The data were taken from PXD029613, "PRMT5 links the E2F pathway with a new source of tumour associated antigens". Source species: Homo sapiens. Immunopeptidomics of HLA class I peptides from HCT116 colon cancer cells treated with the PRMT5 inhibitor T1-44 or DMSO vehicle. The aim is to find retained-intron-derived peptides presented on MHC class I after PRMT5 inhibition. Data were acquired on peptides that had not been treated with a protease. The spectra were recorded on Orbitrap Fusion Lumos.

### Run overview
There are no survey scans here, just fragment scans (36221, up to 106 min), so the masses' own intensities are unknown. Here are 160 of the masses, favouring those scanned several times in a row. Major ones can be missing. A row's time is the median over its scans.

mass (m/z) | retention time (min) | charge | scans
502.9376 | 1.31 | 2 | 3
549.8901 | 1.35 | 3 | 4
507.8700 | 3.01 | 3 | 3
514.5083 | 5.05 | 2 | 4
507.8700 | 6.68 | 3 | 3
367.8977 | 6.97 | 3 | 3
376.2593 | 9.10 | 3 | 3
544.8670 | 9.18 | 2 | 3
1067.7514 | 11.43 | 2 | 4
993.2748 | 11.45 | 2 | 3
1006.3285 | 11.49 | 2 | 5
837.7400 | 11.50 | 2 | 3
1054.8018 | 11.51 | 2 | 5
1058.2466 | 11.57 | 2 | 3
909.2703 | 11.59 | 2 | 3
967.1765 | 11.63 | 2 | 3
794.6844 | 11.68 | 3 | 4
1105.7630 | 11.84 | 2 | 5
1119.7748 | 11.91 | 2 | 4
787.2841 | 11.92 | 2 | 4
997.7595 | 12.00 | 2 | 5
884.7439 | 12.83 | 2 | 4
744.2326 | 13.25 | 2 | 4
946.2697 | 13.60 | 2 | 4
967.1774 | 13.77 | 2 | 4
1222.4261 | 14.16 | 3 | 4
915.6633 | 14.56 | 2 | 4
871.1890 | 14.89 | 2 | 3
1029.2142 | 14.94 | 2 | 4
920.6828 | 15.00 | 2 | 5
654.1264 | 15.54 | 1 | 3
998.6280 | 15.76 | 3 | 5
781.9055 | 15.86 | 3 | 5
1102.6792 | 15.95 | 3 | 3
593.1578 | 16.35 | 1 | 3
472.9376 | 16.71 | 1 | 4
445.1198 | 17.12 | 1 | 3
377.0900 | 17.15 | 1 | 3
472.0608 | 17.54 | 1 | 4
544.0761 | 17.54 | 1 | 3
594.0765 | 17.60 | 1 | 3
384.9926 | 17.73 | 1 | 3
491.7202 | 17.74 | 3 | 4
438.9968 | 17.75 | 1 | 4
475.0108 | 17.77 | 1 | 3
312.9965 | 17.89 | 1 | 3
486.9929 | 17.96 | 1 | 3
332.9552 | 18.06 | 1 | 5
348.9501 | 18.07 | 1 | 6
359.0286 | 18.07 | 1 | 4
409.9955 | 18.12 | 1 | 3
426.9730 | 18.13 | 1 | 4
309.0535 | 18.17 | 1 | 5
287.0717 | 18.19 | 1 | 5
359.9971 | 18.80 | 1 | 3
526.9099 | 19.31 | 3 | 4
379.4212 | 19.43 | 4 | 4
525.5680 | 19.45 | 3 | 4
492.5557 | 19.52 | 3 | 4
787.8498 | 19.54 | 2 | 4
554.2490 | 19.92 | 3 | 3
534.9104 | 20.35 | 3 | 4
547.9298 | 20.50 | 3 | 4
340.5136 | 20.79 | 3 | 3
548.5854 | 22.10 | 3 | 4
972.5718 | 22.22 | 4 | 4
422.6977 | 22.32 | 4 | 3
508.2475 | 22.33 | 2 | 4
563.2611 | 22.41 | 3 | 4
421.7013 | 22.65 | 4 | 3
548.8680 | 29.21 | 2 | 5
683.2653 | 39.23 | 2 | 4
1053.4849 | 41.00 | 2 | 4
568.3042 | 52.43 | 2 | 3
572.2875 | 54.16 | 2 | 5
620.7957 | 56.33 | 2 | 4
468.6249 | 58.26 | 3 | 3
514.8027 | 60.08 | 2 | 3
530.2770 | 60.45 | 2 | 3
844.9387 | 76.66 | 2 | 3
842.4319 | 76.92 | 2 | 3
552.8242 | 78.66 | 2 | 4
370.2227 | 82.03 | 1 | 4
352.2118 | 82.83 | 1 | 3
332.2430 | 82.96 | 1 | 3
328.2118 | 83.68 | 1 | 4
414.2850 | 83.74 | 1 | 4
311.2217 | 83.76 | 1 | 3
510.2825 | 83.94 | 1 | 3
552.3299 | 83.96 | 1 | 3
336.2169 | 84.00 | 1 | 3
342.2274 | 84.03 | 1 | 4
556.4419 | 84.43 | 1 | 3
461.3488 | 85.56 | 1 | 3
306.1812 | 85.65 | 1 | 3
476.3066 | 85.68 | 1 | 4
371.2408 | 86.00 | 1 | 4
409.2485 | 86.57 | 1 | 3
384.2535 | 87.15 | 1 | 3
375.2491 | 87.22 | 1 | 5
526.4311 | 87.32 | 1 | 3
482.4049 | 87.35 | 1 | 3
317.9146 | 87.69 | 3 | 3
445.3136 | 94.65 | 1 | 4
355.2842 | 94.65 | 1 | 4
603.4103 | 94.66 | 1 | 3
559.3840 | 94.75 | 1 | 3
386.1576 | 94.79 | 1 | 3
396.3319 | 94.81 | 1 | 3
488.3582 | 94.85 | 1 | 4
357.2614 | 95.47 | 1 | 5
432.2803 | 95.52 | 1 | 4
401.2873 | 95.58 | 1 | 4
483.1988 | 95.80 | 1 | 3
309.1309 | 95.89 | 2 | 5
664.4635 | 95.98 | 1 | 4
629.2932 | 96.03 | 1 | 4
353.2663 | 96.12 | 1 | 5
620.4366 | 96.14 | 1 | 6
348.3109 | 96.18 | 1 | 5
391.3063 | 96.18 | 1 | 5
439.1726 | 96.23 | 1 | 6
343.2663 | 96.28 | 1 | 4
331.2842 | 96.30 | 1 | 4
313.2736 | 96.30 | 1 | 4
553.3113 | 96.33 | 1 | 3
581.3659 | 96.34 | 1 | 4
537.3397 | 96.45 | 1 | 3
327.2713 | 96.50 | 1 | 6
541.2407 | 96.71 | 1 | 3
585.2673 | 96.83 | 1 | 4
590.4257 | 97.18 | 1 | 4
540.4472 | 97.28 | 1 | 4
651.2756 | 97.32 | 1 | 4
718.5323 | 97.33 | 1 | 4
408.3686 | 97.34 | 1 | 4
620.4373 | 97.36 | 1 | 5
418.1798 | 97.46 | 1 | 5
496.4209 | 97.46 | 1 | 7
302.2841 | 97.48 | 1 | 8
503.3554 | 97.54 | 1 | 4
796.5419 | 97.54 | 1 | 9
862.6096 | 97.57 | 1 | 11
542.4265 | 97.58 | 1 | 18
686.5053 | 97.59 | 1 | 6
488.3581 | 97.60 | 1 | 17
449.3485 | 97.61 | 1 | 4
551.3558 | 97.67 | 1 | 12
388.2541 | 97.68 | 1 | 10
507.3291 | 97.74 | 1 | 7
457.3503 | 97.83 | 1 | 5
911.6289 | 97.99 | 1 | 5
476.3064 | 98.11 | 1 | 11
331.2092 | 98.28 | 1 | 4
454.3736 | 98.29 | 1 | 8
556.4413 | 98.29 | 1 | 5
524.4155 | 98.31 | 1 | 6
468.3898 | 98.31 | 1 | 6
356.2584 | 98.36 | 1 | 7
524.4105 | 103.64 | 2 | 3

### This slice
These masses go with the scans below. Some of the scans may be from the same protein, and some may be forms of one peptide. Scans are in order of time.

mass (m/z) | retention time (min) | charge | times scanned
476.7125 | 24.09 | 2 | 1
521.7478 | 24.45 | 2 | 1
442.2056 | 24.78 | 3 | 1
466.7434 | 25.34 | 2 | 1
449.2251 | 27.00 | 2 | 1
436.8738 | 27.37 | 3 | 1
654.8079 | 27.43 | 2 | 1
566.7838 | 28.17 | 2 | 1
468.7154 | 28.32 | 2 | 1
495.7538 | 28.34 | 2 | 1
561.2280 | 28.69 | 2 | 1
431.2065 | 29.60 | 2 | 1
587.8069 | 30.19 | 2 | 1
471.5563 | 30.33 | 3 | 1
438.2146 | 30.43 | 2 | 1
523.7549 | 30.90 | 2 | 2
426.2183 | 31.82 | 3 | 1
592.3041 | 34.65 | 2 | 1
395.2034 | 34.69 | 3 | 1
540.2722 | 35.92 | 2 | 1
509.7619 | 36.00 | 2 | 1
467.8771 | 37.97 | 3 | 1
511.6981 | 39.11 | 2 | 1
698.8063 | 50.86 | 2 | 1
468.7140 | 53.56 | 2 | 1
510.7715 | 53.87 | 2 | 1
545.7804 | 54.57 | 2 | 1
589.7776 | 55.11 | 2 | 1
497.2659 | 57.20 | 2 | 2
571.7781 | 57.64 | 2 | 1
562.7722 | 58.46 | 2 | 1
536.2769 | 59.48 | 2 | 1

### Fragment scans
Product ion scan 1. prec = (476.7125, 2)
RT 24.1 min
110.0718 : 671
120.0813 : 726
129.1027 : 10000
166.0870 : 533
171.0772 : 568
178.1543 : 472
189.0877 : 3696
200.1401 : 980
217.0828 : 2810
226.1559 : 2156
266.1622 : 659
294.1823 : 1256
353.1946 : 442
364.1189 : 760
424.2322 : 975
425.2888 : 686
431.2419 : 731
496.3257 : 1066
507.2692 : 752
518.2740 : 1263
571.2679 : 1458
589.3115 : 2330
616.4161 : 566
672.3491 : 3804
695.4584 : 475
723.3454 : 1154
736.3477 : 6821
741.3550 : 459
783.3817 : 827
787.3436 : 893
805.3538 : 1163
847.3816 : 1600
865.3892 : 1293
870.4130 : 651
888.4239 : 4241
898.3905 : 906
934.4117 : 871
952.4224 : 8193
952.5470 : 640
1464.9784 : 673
Fragment ions:
mz,ion
952.4224,p
736.3477,y6
672.3491,y6-CH4SO
189.0877,a2
217.0828,b2
589.3115,y5
847.3816,y7-H2O
865.3892,y7
518.2740,y4
294.1823,y2
723.3454,b7-CH4SO
424.2322,internal-ASHK
787.3436,b7
364.1189,b3
431.2419,y3
120.0813,immonium F
110.0718,immonium H
166.0870,y1
353.1946,internal-SHK
Sequence: SEM[Oxidation]ASHKF
Probability: 99%

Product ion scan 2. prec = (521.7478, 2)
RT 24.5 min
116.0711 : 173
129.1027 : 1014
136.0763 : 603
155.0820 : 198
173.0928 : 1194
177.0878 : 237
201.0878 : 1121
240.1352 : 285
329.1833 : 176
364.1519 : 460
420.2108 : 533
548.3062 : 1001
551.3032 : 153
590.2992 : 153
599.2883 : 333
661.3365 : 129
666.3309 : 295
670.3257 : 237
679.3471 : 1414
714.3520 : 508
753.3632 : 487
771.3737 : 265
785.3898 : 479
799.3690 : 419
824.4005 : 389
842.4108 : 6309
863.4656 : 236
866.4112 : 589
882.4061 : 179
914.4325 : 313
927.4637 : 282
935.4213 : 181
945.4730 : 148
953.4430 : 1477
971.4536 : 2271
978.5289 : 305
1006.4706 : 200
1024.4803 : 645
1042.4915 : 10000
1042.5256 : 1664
Fragment ions:
mz,ion
1042.4915,p
842.4108,y7
971.4536,y8
953.4430,b8
679.3471,y6
173.0928,a2
201.0878,b2
548.3062,y5
136.0763,immonium Y
866.4112,b7
420.2108,y4
364.1519,b3
824.4005,y7-H2O
177.0878,y2
551.3032,internal-YMKK
661.3365,y6-H2O
Sequence: AEYMKKDSA
Probability: 99%
Probably co-isolated: KEAPPM[Oxidation]EKP (2+, m/z 521.77): y1 116.0711, b3 329.1833, b6 670.3257, y6 714.3520, y7 785.3898, b7 799.3690, y8 914.4325, b8 927.4637

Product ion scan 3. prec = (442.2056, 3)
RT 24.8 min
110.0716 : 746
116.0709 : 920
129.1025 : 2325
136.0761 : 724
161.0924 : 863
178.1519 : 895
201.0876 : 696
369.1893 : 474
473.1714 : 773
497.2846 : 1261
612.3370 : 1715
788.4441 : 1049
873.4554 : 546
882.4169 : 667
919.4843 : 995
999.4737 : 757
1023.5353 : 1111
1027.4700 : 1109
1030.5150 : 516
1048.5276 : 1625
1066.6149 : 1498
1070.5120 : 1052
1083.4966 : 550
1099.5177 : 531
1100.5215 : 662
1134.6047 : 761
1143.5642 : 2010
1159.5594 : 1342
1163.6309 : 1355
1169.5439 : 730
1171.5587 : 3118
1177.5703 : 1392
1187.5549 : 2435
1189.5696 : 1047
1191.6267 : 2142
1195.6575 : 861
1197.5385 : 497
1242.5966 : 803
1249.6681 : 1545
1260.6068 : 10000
Fragment ions:
mz,ion
1171.5587,b10-CH4SO
1048.5276,y9
1177.5703,y10
1159.5594,y10-H2O
497.2846,y5
1027.4700,b8
788.4441,y7
919.4843,y8
161.0924,y2
473.1714,b4-CH4SO
999.4737,a8
110.0716,immonium H
136.0761,immonium Y
1100.5215,b9-CH4SO
1030.5150,y9-H2O
369.1893,y4
Sequence: M[Oxidation]EEMYKKAHAA
Probability: 95%

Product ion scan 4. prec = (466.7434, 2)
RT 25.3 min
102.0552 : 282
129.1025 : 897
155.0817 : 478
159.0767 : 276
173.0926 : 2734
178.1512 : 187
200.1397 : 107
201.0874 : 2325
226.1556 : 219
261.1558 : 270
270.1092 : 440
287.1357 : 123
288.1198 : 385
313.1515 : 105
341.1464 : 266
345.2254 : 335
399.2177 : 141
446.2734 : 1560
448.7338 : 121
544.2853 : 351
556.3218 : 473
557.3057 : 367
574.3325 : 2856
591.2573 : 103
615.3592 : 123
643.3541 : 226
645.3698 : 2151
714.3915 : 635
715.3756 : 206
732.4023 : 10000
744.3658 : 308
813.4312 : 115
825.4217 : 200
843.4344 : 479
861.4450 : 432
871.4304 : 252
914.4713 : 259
Fragment ions:
mz,ion
732.4023,y7
574.3325,y5
173.0926,a2
201.0874,b2
645.3698,y6
446.2734,y4
714.3915,y7-H2O
843.4344,b8
556.3218,y5-H2O
270.1092,b3-H2O
861.4450,y8
288.1198,b3
557.3057,y5-NH3
345.2254,y3
744.3658,b7
102.0552,immonium E
159.0767,internal-SA
341.1464,b4-H2O
715.3756,y7-NH3
825.4217,b8-H2O
287.1357,internal-SAQ
Sequence: AESAQTRVA
Probability: 99%

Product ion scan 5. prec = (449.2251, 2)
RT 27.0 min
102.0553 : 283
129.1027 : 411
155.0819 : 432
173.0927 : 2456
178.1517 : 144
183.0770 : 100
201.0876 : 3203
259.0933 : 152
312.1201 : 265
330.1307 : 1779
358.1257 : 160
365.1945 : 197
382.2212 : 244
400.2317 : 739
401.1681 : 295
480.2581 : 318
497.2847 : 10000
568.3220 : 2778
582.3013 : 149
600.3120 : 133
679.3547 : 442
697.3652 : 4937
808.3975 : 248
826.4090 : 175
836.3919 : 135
Fragment ions:
mz,ion
497.2847,y5
697.3652,y7
201.0876,b2
568.3220,y6
173.0927,a2
330.1307,b3
400.2317,y4
679.3547,y7-H2O
155.0819,internal-PG
480.2581,y5-NH3
401.1681,b4
102.0553,immonium E
312.1201,b3-H2O
808.3975,y8-H2O
382.2212,y4-H2O
826.4090,y8
259.0933,internal-EE
183.0770,b2-H2O
Sequence: AEEAPGARP
Probability: 75%
Other possibilities: EAEAPRAPG (confidence 20%)
The fragments do not clearly separate these candidates.

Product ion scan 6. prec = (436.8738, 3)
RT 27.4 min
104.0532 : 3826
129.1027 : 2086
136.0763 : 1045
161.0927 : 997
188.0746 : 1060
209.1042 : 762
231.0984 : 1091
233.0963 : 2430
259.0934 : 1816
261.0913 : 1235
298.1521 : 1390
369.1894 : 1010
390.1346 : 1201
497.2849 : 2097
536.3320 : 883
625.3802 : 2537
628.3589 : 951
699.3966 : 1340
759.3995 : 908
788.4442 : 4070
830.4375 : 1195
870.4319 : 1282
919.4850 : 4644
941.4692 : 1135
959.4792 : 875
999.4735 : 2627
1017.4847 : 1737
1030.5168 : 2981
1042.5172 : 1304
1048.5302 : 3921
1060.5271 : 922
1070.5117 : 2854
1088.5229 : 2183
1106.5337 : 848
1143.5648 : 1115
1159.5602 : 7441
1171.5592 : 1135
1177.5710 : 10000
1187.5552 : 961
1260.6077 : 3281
Relative to scan 3, this peptide measures about 16.00 Da lighter. Shared peaks include that scan's y2, y4, y5, y7, y8, y9 and y10.
Fragment ions:
mz,ion
1177.5710,y10
1159.5602,y10-H2O
919.4850,y8
788.4442,y7
1048.5302,y9
104.0532,immonium M
1030.5168,y9-H2O
625.3802,y6
233.0963,a2
497.2849,y5
259.0934,internal-EE
298.1521,y3
261.0913,b2
390.1346,b3
231.0984,internal-EE-CO
136.0763,immonium Y
369.1894,y4
161.0927,y2
209.1042,internal-AH
Sequence: MEEMYKKAHAA
Probability: 99%

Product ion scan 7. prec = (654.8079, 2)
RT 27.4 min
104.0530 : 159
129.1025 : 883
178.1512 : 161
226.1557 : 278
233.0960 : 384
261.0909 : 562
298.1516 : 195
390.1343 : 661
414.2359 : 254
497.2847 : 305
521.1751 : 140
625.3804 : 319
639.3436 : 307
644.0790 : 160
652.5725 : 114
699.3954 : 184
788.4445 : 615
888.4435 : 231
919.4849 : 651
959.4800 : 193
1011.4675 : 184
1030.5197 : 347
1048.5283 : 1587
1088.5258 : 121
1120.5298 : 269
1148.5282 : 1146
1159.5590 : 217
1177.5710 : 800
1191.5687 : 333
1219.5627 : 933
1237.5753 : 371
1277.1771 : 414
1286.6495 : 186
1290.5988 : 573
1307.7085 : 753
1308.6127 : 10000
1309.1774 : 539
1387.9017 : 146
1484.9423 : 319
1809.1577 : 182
Same neutral mass as scan 6, in a different charge state and at about the same time. Recurring here: scan 6's b3, y3, y5, y6, y7, y8, y9 and y10.
Fragment ions:
mz,ion
1308.6127,p
1048.5283,y9
1148.5282,b9
1219.5627,b10
1177.5710,y10
390.1343,b3
919.4849,y8
788.4445,y7
261.0909,b2
233.0960,a2
1030.5197,y9-H2O
1191.5687,a10
625.3804,y6
497.2847,y5
1120.5298,a9
1159.5590,y10-H2O
298.1516,y3
1011.4675,b8
104.0530,immonium M
521.1751,b4
Sequence: MEEMYKKAHAA
Probability: 99%

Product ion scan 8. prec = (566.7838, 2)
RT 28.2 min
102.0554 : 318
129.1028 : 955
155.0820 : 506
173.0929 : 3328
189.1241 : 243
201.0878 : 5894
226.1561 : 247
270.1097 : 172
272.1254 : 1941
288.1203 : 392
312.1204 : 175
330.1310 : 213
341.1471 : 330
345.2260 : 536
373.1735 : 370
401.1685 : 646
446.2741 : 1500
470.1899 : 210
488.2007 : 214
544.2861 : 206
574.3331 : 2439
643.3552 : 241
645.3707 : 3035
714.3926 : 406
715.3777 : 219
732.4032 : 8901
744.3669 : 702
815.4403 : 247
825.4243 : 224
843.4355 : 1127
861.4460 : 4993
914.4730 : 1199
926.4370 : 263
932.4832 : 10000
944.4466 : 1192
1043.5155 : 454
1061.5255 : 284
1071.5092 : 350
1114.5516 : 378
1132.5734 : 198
Against scan 4, this peptide measures about 200.08 Da heavier. The peaks in common include scan 4's b2, y3, y4, y5, y6, y7 and y8. Shifted by that mass: that scan's b3 to 488.2007 (b5 here), b7 to 944.4466 (b9 here), b8 to 1043.5155 (b10 here).
Fragment ions:
mz,ion
932.4832,y9
732.4032,y7
201.0878,b2
861.4460,y8
173.0929,a2
645.3707,y6
574.3331,y5
272.1254,b3
446.2741,y4
914.4730,y9-H2O
944.4466,b9
843.4355,y8-H2O
401.1685,b4
345.2260,y3
1043.5155,b10
714.3926,y7-H2O
288.1203,internal-AES
373.1735,a4
102.0554,immonium E
1061.5255,y10
926.4370,b9-H2O
189.1241,y2
715.3777,y7-NH3
488.2007,b5
330.1310,internal-EAE
470.1899,b5-H2O
312.1204,internal-EAE-H2O
270.1097,internal-AES-H2O
Sequence: AEAESAQTRVA
Probability: 99%

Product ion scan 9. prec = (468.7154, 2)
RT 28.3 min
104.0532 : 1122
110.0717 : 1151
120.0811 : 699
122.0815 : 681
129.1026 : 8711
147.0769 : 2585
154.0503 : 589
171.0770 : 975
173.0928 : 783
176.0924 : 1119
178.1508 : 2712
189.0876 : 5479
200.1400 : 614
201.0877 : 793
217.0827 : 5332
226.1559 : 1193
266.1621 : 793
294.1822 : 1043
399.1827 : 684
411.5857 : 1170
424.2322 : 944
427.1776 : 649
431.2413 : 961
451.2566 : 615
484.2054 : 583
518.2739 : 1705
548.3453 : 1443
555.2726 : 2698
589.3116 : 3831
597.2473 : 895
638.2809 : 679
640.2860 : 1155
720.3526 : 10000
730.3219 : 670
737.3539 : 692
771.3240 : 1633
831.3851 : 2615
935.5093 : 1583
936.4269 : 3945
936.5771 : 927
Relative to scan 1, this peptide measures about 15.99 Da lighter. Shared peaks include scan 1's b2, y2, y3, y4 and y5. Shifted by that mass: scan 1's y6 to 720.3526.
Fragment ions:
mz,ion
720.3526,y6
189.0876,a2
217.0827,b2
936.4269,p
589.3116,y5
831.3851,y7-H2O
518.2739,y4
110.0717,immonium H
104.0532,immonium M
294.1822,y2
431.2413,y3
424.2322,internal-ASHK
266.1621,internal-HK
120.0811,immonium F
427.1776,internal-MASH
Sequence: SEMASHKF
Probability: 99%

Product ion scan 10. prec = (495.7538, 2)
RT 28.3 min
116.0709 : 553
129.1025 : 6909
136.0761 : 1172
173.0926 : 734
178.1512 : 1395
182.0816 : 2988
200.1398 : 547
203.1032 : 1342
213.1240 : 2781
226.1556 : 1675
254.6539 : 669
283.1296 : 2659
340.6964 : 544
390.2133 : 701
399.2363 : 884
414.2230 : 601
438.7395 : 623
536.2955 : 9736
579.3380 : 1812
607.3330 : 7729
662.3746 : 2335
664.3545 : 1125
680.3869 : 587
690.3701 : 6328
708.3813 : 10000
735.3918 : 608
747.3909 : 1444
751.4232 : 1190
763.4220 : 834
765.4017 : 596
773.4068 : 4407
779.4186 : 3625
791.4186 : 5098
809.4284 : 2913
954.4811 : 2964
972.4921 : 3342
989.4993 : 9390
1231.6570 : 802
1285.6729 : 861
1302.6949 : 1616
Fragment ions:
mz,ion
708.3813,b6
536.2955,b4
607.3330,b5
690.3701,b6-H2O
791.4186,b7-H2O
182.0816,y1
809.4284,b7
283.1296,y2
579.3380,a5
203.1032,internal-TT
136.0761,immonium Y
399.2363,b3
173.0926,internal-AT
680.3869,a6
Sequence: REIHATTY
Probability: 99%

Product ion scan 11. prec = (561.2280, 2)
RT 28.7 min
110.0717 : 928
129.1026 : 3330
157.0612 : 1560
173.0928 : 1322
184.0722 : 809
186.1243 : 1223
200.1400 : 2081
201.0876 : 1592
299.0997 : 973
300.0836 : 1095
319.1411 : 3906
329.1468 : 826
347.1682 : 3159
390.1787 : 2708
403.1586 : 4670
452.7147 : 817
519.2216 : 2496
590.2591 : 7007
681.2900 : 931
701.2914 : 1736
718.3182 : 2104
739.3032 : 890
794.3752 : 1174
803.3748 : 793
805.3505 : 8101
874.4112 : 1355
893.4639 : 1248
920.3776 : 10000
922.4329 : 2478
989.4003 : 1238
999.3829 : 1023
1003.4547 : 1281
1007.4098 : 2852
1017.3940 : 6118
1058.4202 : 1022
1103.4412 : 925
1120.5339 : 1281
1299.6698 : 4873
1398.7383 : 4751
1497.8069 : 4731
Fragment ions:
mz,ion
920.3776,y8
805.3505,y7
590.2591,y5
319.1411,y2
1007.4098,y9
390.1787,y3
519.2216,y4
718.3182,y6
701.2914,y6-NH3
201.0876,internal-AE
173.0928,internal-AE-CO
989.4003,y9-H2O
300.0836,b3-NH3
299.0997,b3-H2O
110.0717,immonium H
329.1468,internal-QAE
184.0722,b2-H2O
Sequence: NSDSQAEAHY
Probability: 99%

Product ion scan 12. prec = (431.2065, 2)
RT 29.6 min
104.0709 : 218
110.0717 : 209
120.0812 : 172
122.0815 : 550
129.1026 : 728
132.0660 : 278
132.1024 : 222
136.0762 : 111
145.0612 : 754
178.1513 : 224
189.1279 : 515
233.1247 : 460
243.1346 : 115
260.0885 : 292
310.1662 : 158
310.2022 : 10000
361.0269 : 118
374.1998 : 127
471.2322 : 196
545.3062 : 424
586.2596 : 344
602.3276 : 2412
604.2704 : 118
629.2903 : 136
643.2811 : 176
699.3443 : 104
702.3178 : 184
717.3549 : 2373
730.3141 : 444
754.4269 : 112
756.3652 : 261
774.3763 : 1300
Fragment ions:
mz,ion
602.3276,y6
717.3549,y7
774.3763,y8
145.0612,b2
730.3141,b8
545.3062,y5
260.0885,b3
756.3652,y8-H2O
132.1024,y1
702.3178,a8
243.1346,y2-H2O
699.3443,y7-H2O
Sequence: SGDGGRAEL
Probability: 98%

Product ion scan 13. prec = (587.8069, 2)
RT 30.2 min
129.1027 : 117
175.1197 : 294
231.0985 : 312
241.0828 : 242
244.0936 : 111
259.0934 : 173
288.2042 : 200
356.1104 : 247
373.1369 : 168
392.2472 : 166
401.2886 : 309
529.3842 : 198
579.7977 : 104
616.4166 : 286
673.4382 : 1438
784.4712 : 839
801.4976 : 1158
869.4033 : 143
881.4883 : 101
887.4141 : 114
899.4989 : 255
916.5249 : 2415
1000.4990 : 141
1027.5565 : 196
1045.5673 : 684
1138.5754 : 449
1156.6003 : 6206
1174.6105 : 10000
Fragment ions:
mz,ion
1174.6105,p
916.5249,y8
673.4382,y6
801.4976,y7
784.4712,y7-NH3
1045.5673,y9
231.0985,a2
401.2886,y3
175.1197,y1
616.4166,y5
899.4989,y8-NH3
356.1104,b3-H2O
241.0828,b2-H2O
288.2042,y2
529.3842,y4
1027.5565,y9-H2O
259.0934,b2
373.1369,internal-EDQ
392.2472,y7-H2O++
869.4033,b8-H2O
1000.4990,b9
887.4141,b8
Sequence: EEDQGSKLIR
Probability: 99%

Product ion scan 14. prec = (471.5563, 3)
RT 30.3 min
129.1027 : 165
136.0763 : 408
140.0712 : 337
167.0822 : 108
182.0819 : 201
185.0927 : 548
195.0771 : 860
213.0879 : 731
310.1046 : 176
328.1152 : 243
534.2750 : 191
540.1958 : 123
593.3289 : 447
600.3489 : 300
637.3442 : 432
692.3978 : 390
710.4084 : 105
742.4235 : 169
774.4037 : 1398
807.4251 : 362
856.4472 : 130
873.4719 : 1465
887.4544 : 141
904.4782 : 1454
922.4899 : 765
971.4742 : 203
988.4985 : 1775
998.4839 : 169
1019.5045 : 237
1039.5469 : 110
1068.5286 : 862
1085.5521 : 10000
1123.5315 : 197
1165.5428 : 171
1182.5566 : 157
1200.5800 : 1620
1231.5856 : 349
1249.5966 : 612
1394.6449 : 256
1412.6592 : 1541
Fragment ions:
mz,ion
1085.5521,y9
988.4985,y8
1200.5800,y10
1412.6592,p
873.4719,y7
774.4037,y6
1068.5286,y9-NH3
195.0771,b2-H2O
213.0879,b2
185.0927,a2
637.3442,y5
136.0763,immonium Y
1231.5856,b11
328.1152,b3
971.4742,y8-NH3
182.0819,y1
534.2750,y9-H2O++
310.1046,b3-H2O
856.4472,y7-NH3
540.1958,b5
Sequence: [Gln->pyro-Glu]-QTDPDVHRNGKY
Probability: 99%

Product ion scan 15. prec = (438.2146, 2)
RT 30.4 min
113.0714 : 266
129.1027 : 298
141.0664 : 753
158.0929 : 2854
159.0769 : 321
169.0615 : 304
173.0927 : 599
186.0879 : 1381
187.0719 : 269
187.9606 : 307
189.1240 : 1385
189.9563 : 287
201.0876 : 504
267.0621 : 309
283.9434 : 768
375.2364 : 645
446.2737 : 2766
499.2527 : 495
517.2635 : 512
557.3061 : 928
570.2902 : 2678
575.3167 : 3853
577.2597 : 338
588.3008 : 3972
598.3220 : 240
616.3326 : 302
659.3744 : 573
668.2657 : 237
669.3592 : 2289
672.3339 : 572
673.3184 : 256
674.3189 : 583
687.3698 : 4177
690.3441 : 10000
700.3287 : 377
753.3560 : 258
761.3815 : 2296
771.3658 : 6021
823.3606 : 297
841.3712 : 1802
Fragment ions:
mz,ion
690.3441,y6
575.3167,y5
158.0929,a2
446.2737,y4
761.3815,y7
186.0879,b2
557.3061,y5-H2O
375.2364,y3
173.0927,internal-EA-CO
672.3339,y6-H2O
201.0876,internal-EA
159.0769,internal-AD-CO
169.0615,b2-NH3
187.0719,internal-AD
673.3184,y6-NH3
Sequence: NADEAVTR
Probability: 70%
Other possibilities: NADEARSL (confidence 20%)
The fragments do not clearly separate these candidates.

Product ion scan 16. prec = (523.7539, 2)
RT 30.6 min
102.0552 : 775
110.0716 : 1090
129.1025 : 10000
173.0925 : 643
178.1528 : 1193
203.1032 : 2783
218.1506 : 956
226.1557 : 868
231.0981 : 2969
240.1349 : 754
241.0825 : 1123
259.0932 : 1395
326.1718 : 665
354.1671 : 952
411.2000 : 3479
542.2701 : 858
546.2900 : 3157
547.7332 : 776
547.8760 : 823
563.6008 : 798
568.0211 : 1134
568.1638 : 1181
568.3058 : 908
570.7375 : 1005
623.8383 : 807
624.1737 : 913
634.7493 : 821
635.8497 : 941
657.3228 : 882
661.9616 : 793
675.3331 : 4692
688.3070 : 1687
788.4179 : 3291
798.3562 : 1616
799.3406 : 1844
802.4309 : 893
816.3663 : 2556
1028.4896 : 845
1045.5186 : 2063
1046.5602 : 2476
Fragment ions:
mz,ion
675.3331,y6
788.4179,y7
546.2900,y5
231.0981,a2
259.0932,b2
241.0825,b2-H2O
218.1506,y2
354.1671,b3-H2O
657.3228,y6-H2O
102.0552,a1
Sequence: EEIEAQEKA
Probability: 98%

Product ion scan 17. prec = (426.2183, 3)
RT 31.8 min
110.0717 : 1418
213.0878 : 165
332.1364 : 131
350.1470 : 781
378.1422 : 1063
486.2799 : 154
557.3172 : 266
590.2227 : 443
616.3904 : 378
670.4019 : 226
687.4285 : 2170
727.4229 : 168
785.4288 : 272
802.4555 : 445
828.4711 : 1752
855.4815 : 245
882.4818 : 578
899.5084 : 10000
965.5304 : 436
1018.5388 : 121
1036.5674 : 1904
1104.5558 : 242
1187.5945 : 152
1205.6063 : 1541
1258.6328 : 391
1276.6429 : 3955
Fragment ions:
mz,ion
899.5084,y8
1276.6429,p
687.4285,y6
1036.5674,y9
110.0717,immonium H
378.1422,b3
350.1470,a3
882.4818,y8-NH3
802.4555,y7
590.2227,b5
785.4288,y7-NH3
557.3172,y5-NH3
670.4019,y6-NH3
213.0878,a2
486.2799,y4-NH3
1187.5945,b10
Sequence: [Gln->pyro-Glu]-QEHPDLARRTA
Probability: 99%

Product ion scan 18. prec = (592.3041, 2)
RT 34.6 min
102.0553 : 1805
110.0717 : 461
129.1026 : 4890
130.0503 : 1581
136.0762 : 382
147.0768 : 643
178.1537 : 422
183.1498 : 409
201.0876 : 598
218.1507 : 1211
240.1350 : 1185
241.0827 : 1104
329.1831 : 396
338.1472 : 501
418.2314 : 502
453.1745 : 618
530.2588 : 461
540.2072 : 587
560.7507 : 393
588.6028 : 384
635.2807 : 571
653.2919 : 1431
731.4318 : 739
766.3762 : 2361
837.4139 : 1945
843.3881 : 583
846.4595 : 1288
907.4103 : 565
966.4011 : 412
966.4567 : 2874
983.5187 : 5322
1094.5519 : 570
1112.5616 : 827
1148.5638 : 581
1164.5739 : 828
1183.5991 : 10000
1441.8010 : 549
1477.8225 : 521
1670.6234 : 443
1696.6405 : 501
Fragment ions:
mz,ion
1183.5991,p
983.5187,y9
966.4567,b9
766.3762,b7
837.4139,b8
102.0553,immonium E
653.2919,b6
846.4595,y8
218.1507,y2
1112.5616,y10
731.4318,y7
453.1745,b4
201.0876,b2
540.2072,b5
635.2807,b6-H2O
1094.5519,b10
418.2314,y4
338.1472,b3
110.0717,immonium H
329.1831,y3-H2O
Sequence: AEHDSILAEKA
Probability: 99%

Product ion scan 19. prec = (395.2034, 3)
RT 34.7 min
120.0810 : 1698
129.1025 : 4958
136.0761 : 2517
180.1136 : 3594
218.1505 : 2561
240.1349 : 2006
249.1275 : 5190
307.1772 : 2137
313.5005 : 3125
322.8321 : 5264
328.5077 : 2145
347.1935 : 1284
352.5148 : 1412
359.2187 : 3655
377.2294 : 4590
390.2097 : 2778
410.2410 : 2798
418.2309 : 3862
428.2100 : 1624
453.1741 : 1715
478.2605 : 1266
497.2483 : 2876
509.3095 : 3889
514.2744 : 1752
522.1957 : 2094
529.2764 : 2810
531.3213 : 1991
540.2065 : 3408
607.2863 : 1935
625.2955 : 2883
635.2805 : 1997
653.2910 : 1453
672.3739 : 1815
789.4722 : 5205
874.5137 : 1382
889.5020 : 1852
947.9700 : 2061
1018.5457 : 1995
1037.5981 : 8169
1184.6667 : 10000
The same neutral mass as scan 18, in a different charge state and at about the same time. The peaks in common include scan 18's b4, b5, b6, y2 and y4.
Fragment ions:
mz,ion
418.2309,y4
540.2065,b5
625.2955,a6
218.1505,y2
522.1957,b5-H2O
635.2805,b6-H2O
453.1741,b4
653.2910,b6
347.1935,y3
Sequence: AEHDSILAEKA
Probability: 99%

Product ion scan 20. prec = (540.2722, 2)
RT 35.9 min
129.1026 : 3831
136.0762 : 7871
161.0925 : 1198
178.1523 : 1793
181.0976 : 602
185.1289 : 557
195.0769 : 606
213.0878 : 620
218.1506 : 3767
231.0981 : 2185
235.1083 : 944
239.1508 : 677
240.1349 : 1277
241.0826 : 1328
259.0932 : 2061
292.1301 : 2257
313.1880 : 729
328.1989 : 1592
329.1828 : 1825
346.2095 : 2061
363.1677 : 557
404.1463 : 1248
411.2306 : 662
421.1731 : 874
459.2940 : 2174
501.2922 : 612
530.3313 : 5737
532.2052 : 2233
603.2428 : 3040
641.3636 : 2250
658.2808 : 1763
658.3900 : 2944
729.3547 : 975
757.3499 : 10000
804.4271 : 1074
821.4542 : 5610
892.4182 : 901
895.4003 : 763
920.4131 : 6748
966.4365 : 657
Fragment ions:
mz,ion
136.0762,immonium Y
530.3313,y5
821.4542,y7
218.1506,y2
603.2428,b5-H2O
658.3900,y6
292.1301,internal-YQ
641.3636,y6-NH3
532.2052,b4-H2O
231.0981,a2
459.2940,y4
259.0932,b2
346.2095,y3
329.1828,y3-NH3
328.1989,y3-H2O
241.0826,b2-H2O
404.1463,b3-H2O
804.4271,y7-NH3
421.1731,internal-EYQ
313.1880,internal-QAI
411.2306,y7++
185.1289,internal-AI
363.1677,internal-YQA
Sequence: EEYQAIQKA
Probability: 99%

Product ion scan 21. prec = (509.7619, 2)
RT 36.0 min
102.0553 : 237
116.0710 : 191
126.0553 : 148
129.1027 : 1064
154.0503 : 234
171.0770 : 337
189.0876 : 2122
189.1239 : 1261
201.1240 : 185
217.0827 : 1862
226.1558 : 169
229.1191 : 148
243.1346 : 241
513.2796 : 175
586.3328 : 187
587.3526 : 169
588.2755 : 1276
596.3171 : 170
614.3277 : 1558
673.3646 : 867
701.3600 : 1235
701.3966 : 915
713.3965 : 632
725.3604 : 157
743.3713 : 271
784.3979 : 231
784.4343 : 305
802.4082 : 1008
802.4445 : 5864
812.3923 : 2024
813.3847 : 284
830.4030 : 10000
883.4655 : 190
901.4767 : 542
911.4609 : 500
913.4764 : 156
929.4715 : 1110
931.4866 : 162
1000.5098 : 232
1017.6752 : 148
Fragment ions:
mz,ion
830.4030,b7
802.4445,y7
189.0876,a2
812.3923,b7-H2O
217.0827,b2
588.2755,b5
189.1239,y2
701.3600,b6
929.4715,b8
802.4082,a7
701.3966,y6
673.3646,a6
901.4767,a8
911.4609,b8-H2O
784.4343,y7-H2O
243.1346,internal-IE
102.0553,immonium E
201.1240,internal-EV-CO
513.2796,internal-NRIE
587.3526,y5
931.4866,y8
913.4764,y8-H2O
229.1191,internal-EV
Sequence: SETNRIEVA
Probability: 99%

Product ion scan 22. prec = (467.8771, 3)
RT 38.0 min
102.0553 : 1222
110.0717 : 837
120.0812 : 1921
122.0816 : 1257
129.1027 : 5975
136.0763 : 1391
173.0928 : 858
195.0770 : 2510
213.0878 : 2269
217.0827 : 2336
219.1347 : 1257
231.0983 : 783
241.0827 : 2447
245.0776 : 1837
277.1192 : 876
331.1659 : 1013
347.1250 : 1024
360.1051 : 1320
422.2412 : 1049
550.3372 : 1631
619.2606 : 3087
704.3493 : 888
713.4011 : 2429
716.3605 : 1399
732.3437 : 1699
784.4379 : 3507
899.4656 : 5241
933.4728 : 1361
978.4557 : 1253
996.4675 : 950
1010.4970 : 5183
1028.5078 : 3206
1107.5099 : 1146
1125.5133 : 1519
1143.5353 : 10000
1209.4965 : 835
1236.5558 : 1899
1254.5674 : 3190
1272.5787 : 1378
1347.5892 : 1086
Fragment ions:
mz,ion
1143.5353,y9
899.4656,y7
1010.4970,y8-H2O
784.4379,y6
1028.5078,y8
1254.5674,y10-H2O
241.0827,b2-H2O
713.4011,y5
217.0827,internal-ED-CO
120.0812,immonium F
245.0776,internal-ED
550.3372,y4
136.0763,immonium Y
1272.5787,y10
360.1051,internal-DED
102.0553,a1
422.2412,y3
277.1192,y2-NH3
231.0983,a2
Sequence: EEDEDAYKKQF
Probability: 99%

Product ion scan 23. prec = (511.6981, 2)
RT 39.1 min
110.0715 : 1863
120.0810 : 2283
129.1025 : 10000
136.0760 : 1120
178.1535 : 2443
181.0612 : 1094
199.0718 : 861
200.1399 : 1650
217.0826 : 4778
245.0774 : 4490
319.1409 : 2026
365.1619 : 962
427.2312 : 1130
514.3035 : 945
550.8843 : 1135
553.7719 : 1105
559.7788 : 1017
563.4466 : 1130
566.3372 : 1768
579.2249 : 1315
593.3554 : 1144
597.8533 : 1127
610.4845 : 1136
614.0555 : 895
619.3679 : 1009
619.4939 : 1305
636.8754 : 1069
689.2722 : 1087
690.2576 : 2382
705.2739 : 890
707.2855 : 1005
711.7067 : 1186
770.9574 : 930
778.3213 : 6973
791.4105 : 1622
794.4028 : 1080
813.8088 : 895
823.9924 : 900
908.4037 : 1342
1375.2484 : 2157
Fragment ions:
mz,ion
778.3213,y6
217.0826,a2
245.0774,b2
690.2576,y5-NH3
319.1409,y2
110.0715,immonium H
579.2249,y4
136.0760,immonium Y
689.2722,y5-H2O
707.2855,y5
Sequence: DEAQMEHY
Probability: 99%

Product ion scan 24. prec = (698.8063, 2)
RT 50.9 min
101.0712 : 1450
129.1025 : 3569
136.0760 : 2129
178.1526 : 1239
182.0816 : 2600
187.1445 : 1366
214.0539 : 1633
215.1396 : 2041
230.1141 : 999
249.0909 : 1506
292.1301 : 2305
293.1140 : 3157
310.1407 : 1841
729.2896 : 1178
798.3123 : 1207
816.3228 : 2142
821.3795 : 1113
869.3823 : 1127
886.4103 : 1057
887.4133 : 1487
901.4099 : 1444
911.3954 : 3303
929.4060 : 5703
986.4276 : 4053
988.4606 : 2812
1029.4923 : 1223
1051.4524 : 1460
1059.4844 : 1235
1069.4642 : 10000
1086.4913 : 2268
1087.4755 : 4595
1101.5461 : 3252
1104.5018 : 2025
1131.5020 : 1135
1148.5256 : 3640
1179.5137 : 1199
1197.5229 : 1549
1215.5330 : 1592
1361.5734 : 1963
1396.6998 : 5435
Fragment ions:
mz,ion
1069.4642,b10-H2O
929.4060,b8
1087.4755,b10
986.4276,b9
1148.5256,y10
911.3954,b8-H2O
293.1140,y2-NH3
182.0816,y1
292.1301,y2-H2O
816.3228,b7
136.0760,immonium Y
310.1407,y2
1215.5330,b11
1197.5229,b11-H2O
249.0909,b2
101.0712,immonium Q
901.4099,a8
1059.4844,a10
798.3123,b7-H2O
729.2896,b6
1131.5020,y10-NH3
230.1141,internal-TQ
Sequence: TM[Oxidation]DLDHSIGTQY
Probability: 99%

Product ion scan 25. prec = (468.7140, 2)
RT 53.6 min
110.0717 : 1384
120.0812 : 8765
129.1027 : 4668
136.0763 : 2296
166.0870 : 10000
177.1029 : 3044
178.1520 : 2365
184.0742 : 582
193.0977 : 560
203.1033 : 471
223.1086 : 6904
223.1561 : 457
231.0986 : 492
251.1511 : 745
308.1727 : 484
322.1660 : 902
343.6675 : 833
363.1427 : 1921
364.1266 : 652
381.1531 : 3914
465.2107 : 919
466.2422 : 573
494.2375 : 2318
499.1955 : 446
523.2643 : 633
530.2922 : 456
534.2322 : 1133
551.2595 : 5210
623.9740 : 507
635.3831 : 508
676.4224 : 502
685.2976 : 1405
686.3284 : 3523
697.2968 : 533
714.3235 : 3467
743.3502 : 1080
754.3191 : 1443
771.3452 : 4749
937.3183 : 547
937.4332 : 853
Fragment ions:
mz,ion
166.0870,y1
120.0812,immonium F
223.1086,y2
551.2595,b5
771.3452,b7
381.1531,b3
686.3284,a6
714.3235,b6
494.2375,b4
136.0763,immonium Y
363.1427,b3-H2O
754.3191,b7-NH3
110.0717,immonium H
534.2322,b5-NH3
743.3502,a7
251.1511,internal-HL
364.1266,b3-NH3
523.2643,a5
466.2422,a4
697.2968,b6-NH3
308.1727,internal-HLG
223.1561,internal-HL-CO
Sequence: NEHLGYGF
Probability: 99%

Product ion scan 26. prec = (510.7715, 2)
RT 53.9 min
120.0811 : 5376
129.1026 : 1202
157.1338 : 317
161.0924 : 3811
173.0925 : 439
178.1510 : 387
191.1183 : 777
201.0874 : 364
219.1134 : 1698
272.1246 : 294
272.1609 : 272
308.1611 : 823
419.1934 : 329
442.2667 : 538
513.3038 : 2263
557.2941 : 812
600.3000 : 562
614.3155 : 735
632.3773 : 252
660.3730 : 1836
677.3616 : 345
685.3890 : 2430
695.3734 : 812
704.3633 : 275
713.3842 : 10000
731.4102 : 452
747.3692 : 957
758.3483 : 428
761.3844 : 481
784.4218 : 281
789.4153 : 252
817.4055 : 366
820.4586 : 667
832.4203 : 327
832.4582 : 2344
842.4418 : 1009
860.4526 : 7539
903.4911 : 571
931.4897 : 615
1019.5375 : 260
Fragment ions:
mz,ion
713.3842,b7
860.4526,b8
120.0811,immonium F
161.0924,y2
685.3890,a7
832.4582,a8
219.1134,internal-FA
842.4418,b8-H2O
308.1611,y3
557.2941,b5
695.3734,b7-H2O
191.1183,internal-FA-CO
614.3155,b6
820.4586,y8
931.4897,b9
903.4911,a9
442.2667,b4
173.0925,a2
201.0874,b2
419.1934,internal-DGVF
272.1246,internal-DGV
Sequence: AEKIDGVFAA
Probability: 99%

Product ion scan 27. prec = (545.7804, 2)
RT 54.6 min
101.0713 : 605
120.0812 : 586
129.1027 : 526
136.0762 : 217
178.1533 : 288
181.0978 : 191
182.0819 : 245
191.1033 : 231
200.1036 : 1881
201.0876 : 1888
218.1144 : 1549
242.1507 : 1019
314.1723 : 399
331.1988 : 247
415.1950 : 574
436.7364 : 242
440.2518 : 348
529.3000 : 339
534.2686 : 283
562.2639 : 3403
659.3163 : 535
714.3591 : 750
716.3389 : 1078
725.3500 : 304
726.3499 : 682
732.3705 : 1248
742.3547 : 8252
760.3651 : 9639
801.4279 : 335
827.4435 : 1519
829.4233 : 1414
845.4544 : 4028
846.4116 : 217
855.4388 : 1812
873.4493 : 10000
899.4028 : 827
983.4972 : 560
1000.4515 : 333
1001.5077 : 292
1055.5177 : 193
Fragment ions:
mz,ion
873.4493,b7
760.3651,b6
742.3547,b6-H2O
845.4544,a7
562.2639,b4
201.0876,y2-NH3
200.1036,y2-H2O
855.4388,b7-H2O
218.1144,y2
732.3705,a6
242.1507,internal-LQ
101.0713,immonium Q
120.0812,immonium F
415.1950,b3
983.4972,b8-H2O
659.3163,b5
314.1723,y3-NH3
440.2518,internal-PTLQ
529.3000,y5
1001.5077,b8
534.2686,a4
331.1988,y3
Sequence: REEFPTLQA
Probability: 99%

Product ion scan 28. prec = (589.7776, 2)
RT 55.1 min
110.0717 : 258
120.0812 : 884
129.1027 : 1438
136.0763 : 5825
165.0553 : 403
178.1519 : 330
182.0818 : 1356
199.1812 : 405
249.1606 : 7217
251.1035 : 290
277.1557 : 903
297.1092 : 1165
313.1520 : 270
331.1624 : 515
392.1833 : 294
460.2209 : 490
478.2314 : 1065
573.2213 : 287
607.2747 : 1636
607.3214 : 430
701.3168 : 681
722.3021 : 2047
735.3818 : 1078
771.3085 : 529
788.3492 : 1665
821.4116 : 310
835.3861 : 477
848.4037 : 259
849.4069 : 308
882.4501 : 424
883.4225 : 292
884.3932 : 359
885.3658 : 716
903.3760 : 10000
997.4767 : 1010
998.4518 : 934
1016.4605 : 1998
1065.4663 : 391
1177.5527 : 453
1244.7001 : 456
Fragment ions:
mz,ion
136.0763,immonium Y
182.0818,y1
297.1092,y2
735.3818,b6
997.4767,b8
120.0812,immonium F
607.3214,b5
882.4501,b7
199.1812,a2
1065.4663,y8
110.0717,immonium H
Sequence: ILDHQQFDY
Probability: 99%
Probably co-isolated: YIDSKFEDY (2+, m/z 590.26): b2 277.1557, b3 392.1833, y4 573.2213, y5 701.3168, y6 788.3492, b7 883.4225, y7 903.3760, b8 998.4518, y8 1016.4605

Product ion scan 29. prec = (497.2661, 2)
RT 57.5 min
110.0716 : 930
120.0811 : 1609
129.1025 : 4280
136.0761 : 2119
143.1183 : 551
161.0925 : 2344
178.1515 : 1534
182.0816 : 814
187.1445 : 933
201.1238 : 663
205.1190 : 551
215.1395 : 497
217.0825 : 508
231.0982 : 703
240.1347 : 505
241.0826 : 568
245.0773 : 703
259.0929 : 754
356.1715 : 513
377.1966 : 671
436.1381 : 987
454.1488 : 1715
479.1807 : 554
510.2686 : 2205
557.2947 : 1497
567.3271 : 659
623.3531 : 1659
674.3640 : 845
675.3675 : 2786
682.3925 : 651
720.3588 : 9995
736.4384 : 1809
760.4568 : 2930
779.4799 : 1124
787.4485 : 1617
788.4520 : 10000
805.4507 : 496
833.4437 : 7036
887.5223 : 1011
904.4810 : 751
Fragment ions:
mz,ion
720.3588,b6
833.4437,b7
161.0925,y2
136.0761,immonium Y
557.2947,b5
904.4810,b8
240.1347,b2-H2O
805.4507,a7
Sequence: KEIADYLAA
Probability: 99%

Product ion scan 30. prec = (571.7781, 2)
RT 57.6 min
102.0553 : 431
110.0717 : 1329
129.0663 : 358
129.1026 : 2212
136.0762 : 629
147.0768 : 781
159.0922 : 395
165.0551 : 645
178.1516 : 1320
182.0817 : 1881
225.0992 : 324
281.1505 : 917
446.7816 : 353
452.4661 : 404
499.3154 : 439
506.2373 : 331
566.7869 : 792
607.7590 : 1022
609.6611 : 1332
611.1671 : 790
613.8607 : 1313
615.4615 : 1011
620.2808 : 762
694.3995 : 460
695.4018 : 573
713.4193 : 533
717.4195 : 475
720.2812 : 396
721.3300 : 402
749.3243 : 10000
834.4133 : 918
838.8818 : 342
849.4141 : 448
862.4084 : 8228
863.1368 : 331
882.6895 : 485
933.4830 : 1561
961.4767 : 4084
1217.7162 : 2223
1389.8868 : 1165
Fragment ions:
mz,ion
749.3243,b6
862.4084,b7
961.4767,b8
182.0817,y1
933.4830,a8
834.4133,a7
281.1505,y2
620.2808,b5
136.0762,immonium Y
102.0553,immonium E
721.3300,a6
506.2373,b4
Sequence: RSDFNEIVY
Probability: 99%

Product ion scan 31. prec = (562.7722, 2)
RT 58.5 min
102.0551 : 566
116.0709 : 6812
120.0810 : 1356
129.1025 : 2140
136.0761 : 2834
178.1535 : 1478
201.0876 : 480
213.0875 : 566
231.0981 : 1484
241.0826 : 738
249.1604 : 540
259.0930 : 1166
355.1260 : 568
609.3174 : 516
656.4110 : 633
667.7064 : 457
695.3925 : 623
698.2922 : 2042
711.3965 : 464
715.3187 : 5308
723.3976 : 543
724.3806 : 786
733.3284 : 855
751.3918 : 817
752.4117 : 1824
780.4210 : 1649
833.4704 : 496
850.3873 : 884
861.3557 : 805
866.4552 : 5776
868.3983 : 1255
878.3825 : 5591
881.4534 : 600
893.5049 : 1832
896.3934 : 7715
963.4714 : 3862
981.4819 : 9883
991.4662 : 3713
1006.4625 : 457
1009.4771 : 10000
Fragment ions:
mz,ion
1009.4771,b8
981.4819,a8
896.3934,b7
116.0709,y1
866.4552,y7
878.3825,b7-H2O
715.3187,b6-H2O
991.4662,b8-H2O
136.0761,immonium Y
752.4117,y6
231.0981,a2
120.0810,immonium F
868.3983,a7
259.0930,b2
733.3284,b6
241.0826,b2-H2O
695.3925,y5
355.1260,b3-H2O
102.0551,a1
Sequence: EENGFRYIP
Probability: 99%

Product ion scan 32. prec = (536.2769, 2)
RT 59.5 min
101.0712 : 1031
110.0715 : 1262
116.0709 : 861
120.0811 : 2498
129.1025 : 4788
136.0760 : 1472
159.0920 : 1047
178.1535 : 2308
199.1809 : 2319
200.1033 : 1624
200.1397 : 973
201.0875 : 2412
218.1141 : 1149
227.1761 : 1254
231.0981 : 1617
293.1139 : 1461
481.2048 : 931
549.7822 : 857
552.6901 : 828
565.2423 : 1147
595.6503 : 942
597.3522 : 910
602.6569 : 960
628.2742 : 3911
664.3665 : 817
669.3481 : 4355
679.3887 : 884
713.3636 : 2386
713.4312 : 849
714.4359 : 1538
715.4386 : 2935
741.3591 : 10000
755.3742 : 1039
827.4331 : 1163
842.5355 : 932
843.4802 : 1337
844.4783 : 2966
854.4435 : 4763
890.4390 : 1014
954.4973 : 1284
Fragment ions:
mz,ion
741.3591,b6
854.4435,b7
628.2742,b5
120.0811,immonium F
201.0875,y2-NH3
713.3636,a6
200.1033,y2-H2O
110.0715,immonium H
218.1141,y2
101.0712,immonium Q
481.2048,b4
Sequence: VEHDFILQA
Probability: 90%

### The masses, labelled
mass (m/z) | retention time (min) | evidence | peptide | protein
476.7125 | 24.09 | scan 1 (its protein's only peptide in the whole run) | SEM[Oxidation]ASHKF | PDE4A (rests on one peptide)
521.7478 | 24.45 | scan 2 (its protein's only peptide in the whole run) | AEYMKKDSA | RAVER1 (rests on one peptide)
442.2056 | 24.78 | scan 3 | M[Oxidation]EEMYKKAHAA | RPL5
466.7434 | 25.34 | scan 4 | AESAQTRVA | AKAP8
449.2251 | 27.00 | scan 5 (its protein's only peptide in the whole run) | AEEAPGARP (uncertain) | EPPK1, if the peptide is right (rests on one peptide)
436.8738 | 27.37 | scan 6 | MEEMYKKAHAA | RPL5
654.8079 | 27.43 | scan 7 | MEEMYKKAHAA | RPL5
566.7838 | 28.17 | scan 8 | AEAESAQTRVA | AKAP8
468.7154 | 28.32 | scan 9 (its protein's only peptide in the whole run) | SEMASHKF | PDE4A (rests on one peptide)
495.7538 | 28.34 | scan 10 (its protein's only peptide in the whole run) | REIHATTY | STN1 (rests on one peptide)
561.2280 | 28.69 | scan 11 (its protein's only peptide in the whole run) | NSDSQAEAHY | ZNF385B (rests on one peptide)
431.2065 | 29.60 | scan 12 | SGDGGRAEL | TARS1
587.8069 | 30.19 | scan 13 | EEDQGSKLIR | HIGD1A
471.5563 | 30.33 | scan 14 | [Gln->pyro-Glu]-QTDPDVHRNGKY | CCDC110
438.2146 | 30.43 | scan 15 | NADEAVTR (uncertain) | -
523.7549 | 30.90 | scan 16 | EEIEAQEKA | DNAJC8
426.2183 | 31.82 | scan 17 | [Gln->pyro-Glu]-QEHPDLARRTA | DDX5
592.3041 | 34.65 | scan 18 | AEHDSILAEKA | TARS1
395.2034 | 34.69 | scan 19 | AEHDSILAEKA | TARS1
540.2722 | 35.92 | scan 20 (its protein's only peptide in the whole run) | EEYQAIQKA | RAD52 (rests on one peptide)
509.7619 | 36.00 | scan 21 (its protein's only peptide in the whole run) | SETNRIEVA | LRP5 (rests on one peptide)
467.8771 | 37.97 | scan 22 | EEDEDAYKKQF | RPL5
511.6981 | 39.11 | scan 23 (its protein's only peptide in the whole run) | DEAQMEHY | FAAH (rests on one peptide)
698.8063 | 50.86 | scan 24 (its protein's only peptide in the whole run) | TM[Oxidation]DLDHSIGTQY | TOX4 (rests on one peptide)
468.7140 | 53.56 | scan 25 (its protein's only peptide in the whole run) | NEHLGYGF | CCSER2 (rests on one peptide)
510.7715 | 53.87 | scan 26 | AEKIDGVFAA | RFC4
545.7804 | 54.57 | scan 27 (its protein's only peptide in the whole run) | REEFPTLQA | PRRC2A (rests on one peptide)
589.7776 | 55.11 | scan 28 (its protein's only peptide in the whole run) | ILDHQQFDY | SBF2 (rests on one peptide)
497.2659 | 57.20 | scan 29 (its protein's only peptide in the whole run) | KEIADYLAA | IST1 (rests on one peptide)
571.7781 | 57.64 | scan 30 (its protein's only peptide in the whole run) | RSDFNEIVY | TMEM117 (rests on one peptide)
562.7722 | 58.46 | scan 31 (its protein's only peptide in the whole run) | EENGFRYIP | ATG5 (rests on one peptide)
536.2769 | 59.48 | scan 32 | VEHDFILQA | WNK2

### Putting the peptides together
- Scans 3, 6, 7 and 22: 2 peptides of Large ribosomal subunit protein uL18 (RPL5, P46777). These scans cover residues 213-223 and 236-246 of its 297 residues.
- Scans 4 and 8: 2 peptides of A-kinase anchor protein 8 (AKAP8, O43823). These scans cover residues 658-668 of its 692 residues.
- Scans 12, 18 and 19: 2 peptides of Threonine--tRNA ligase 1, cytoplasmic (TARS1, P26639). These scans cover residues 39-47 and 66-76 of its 723 residues.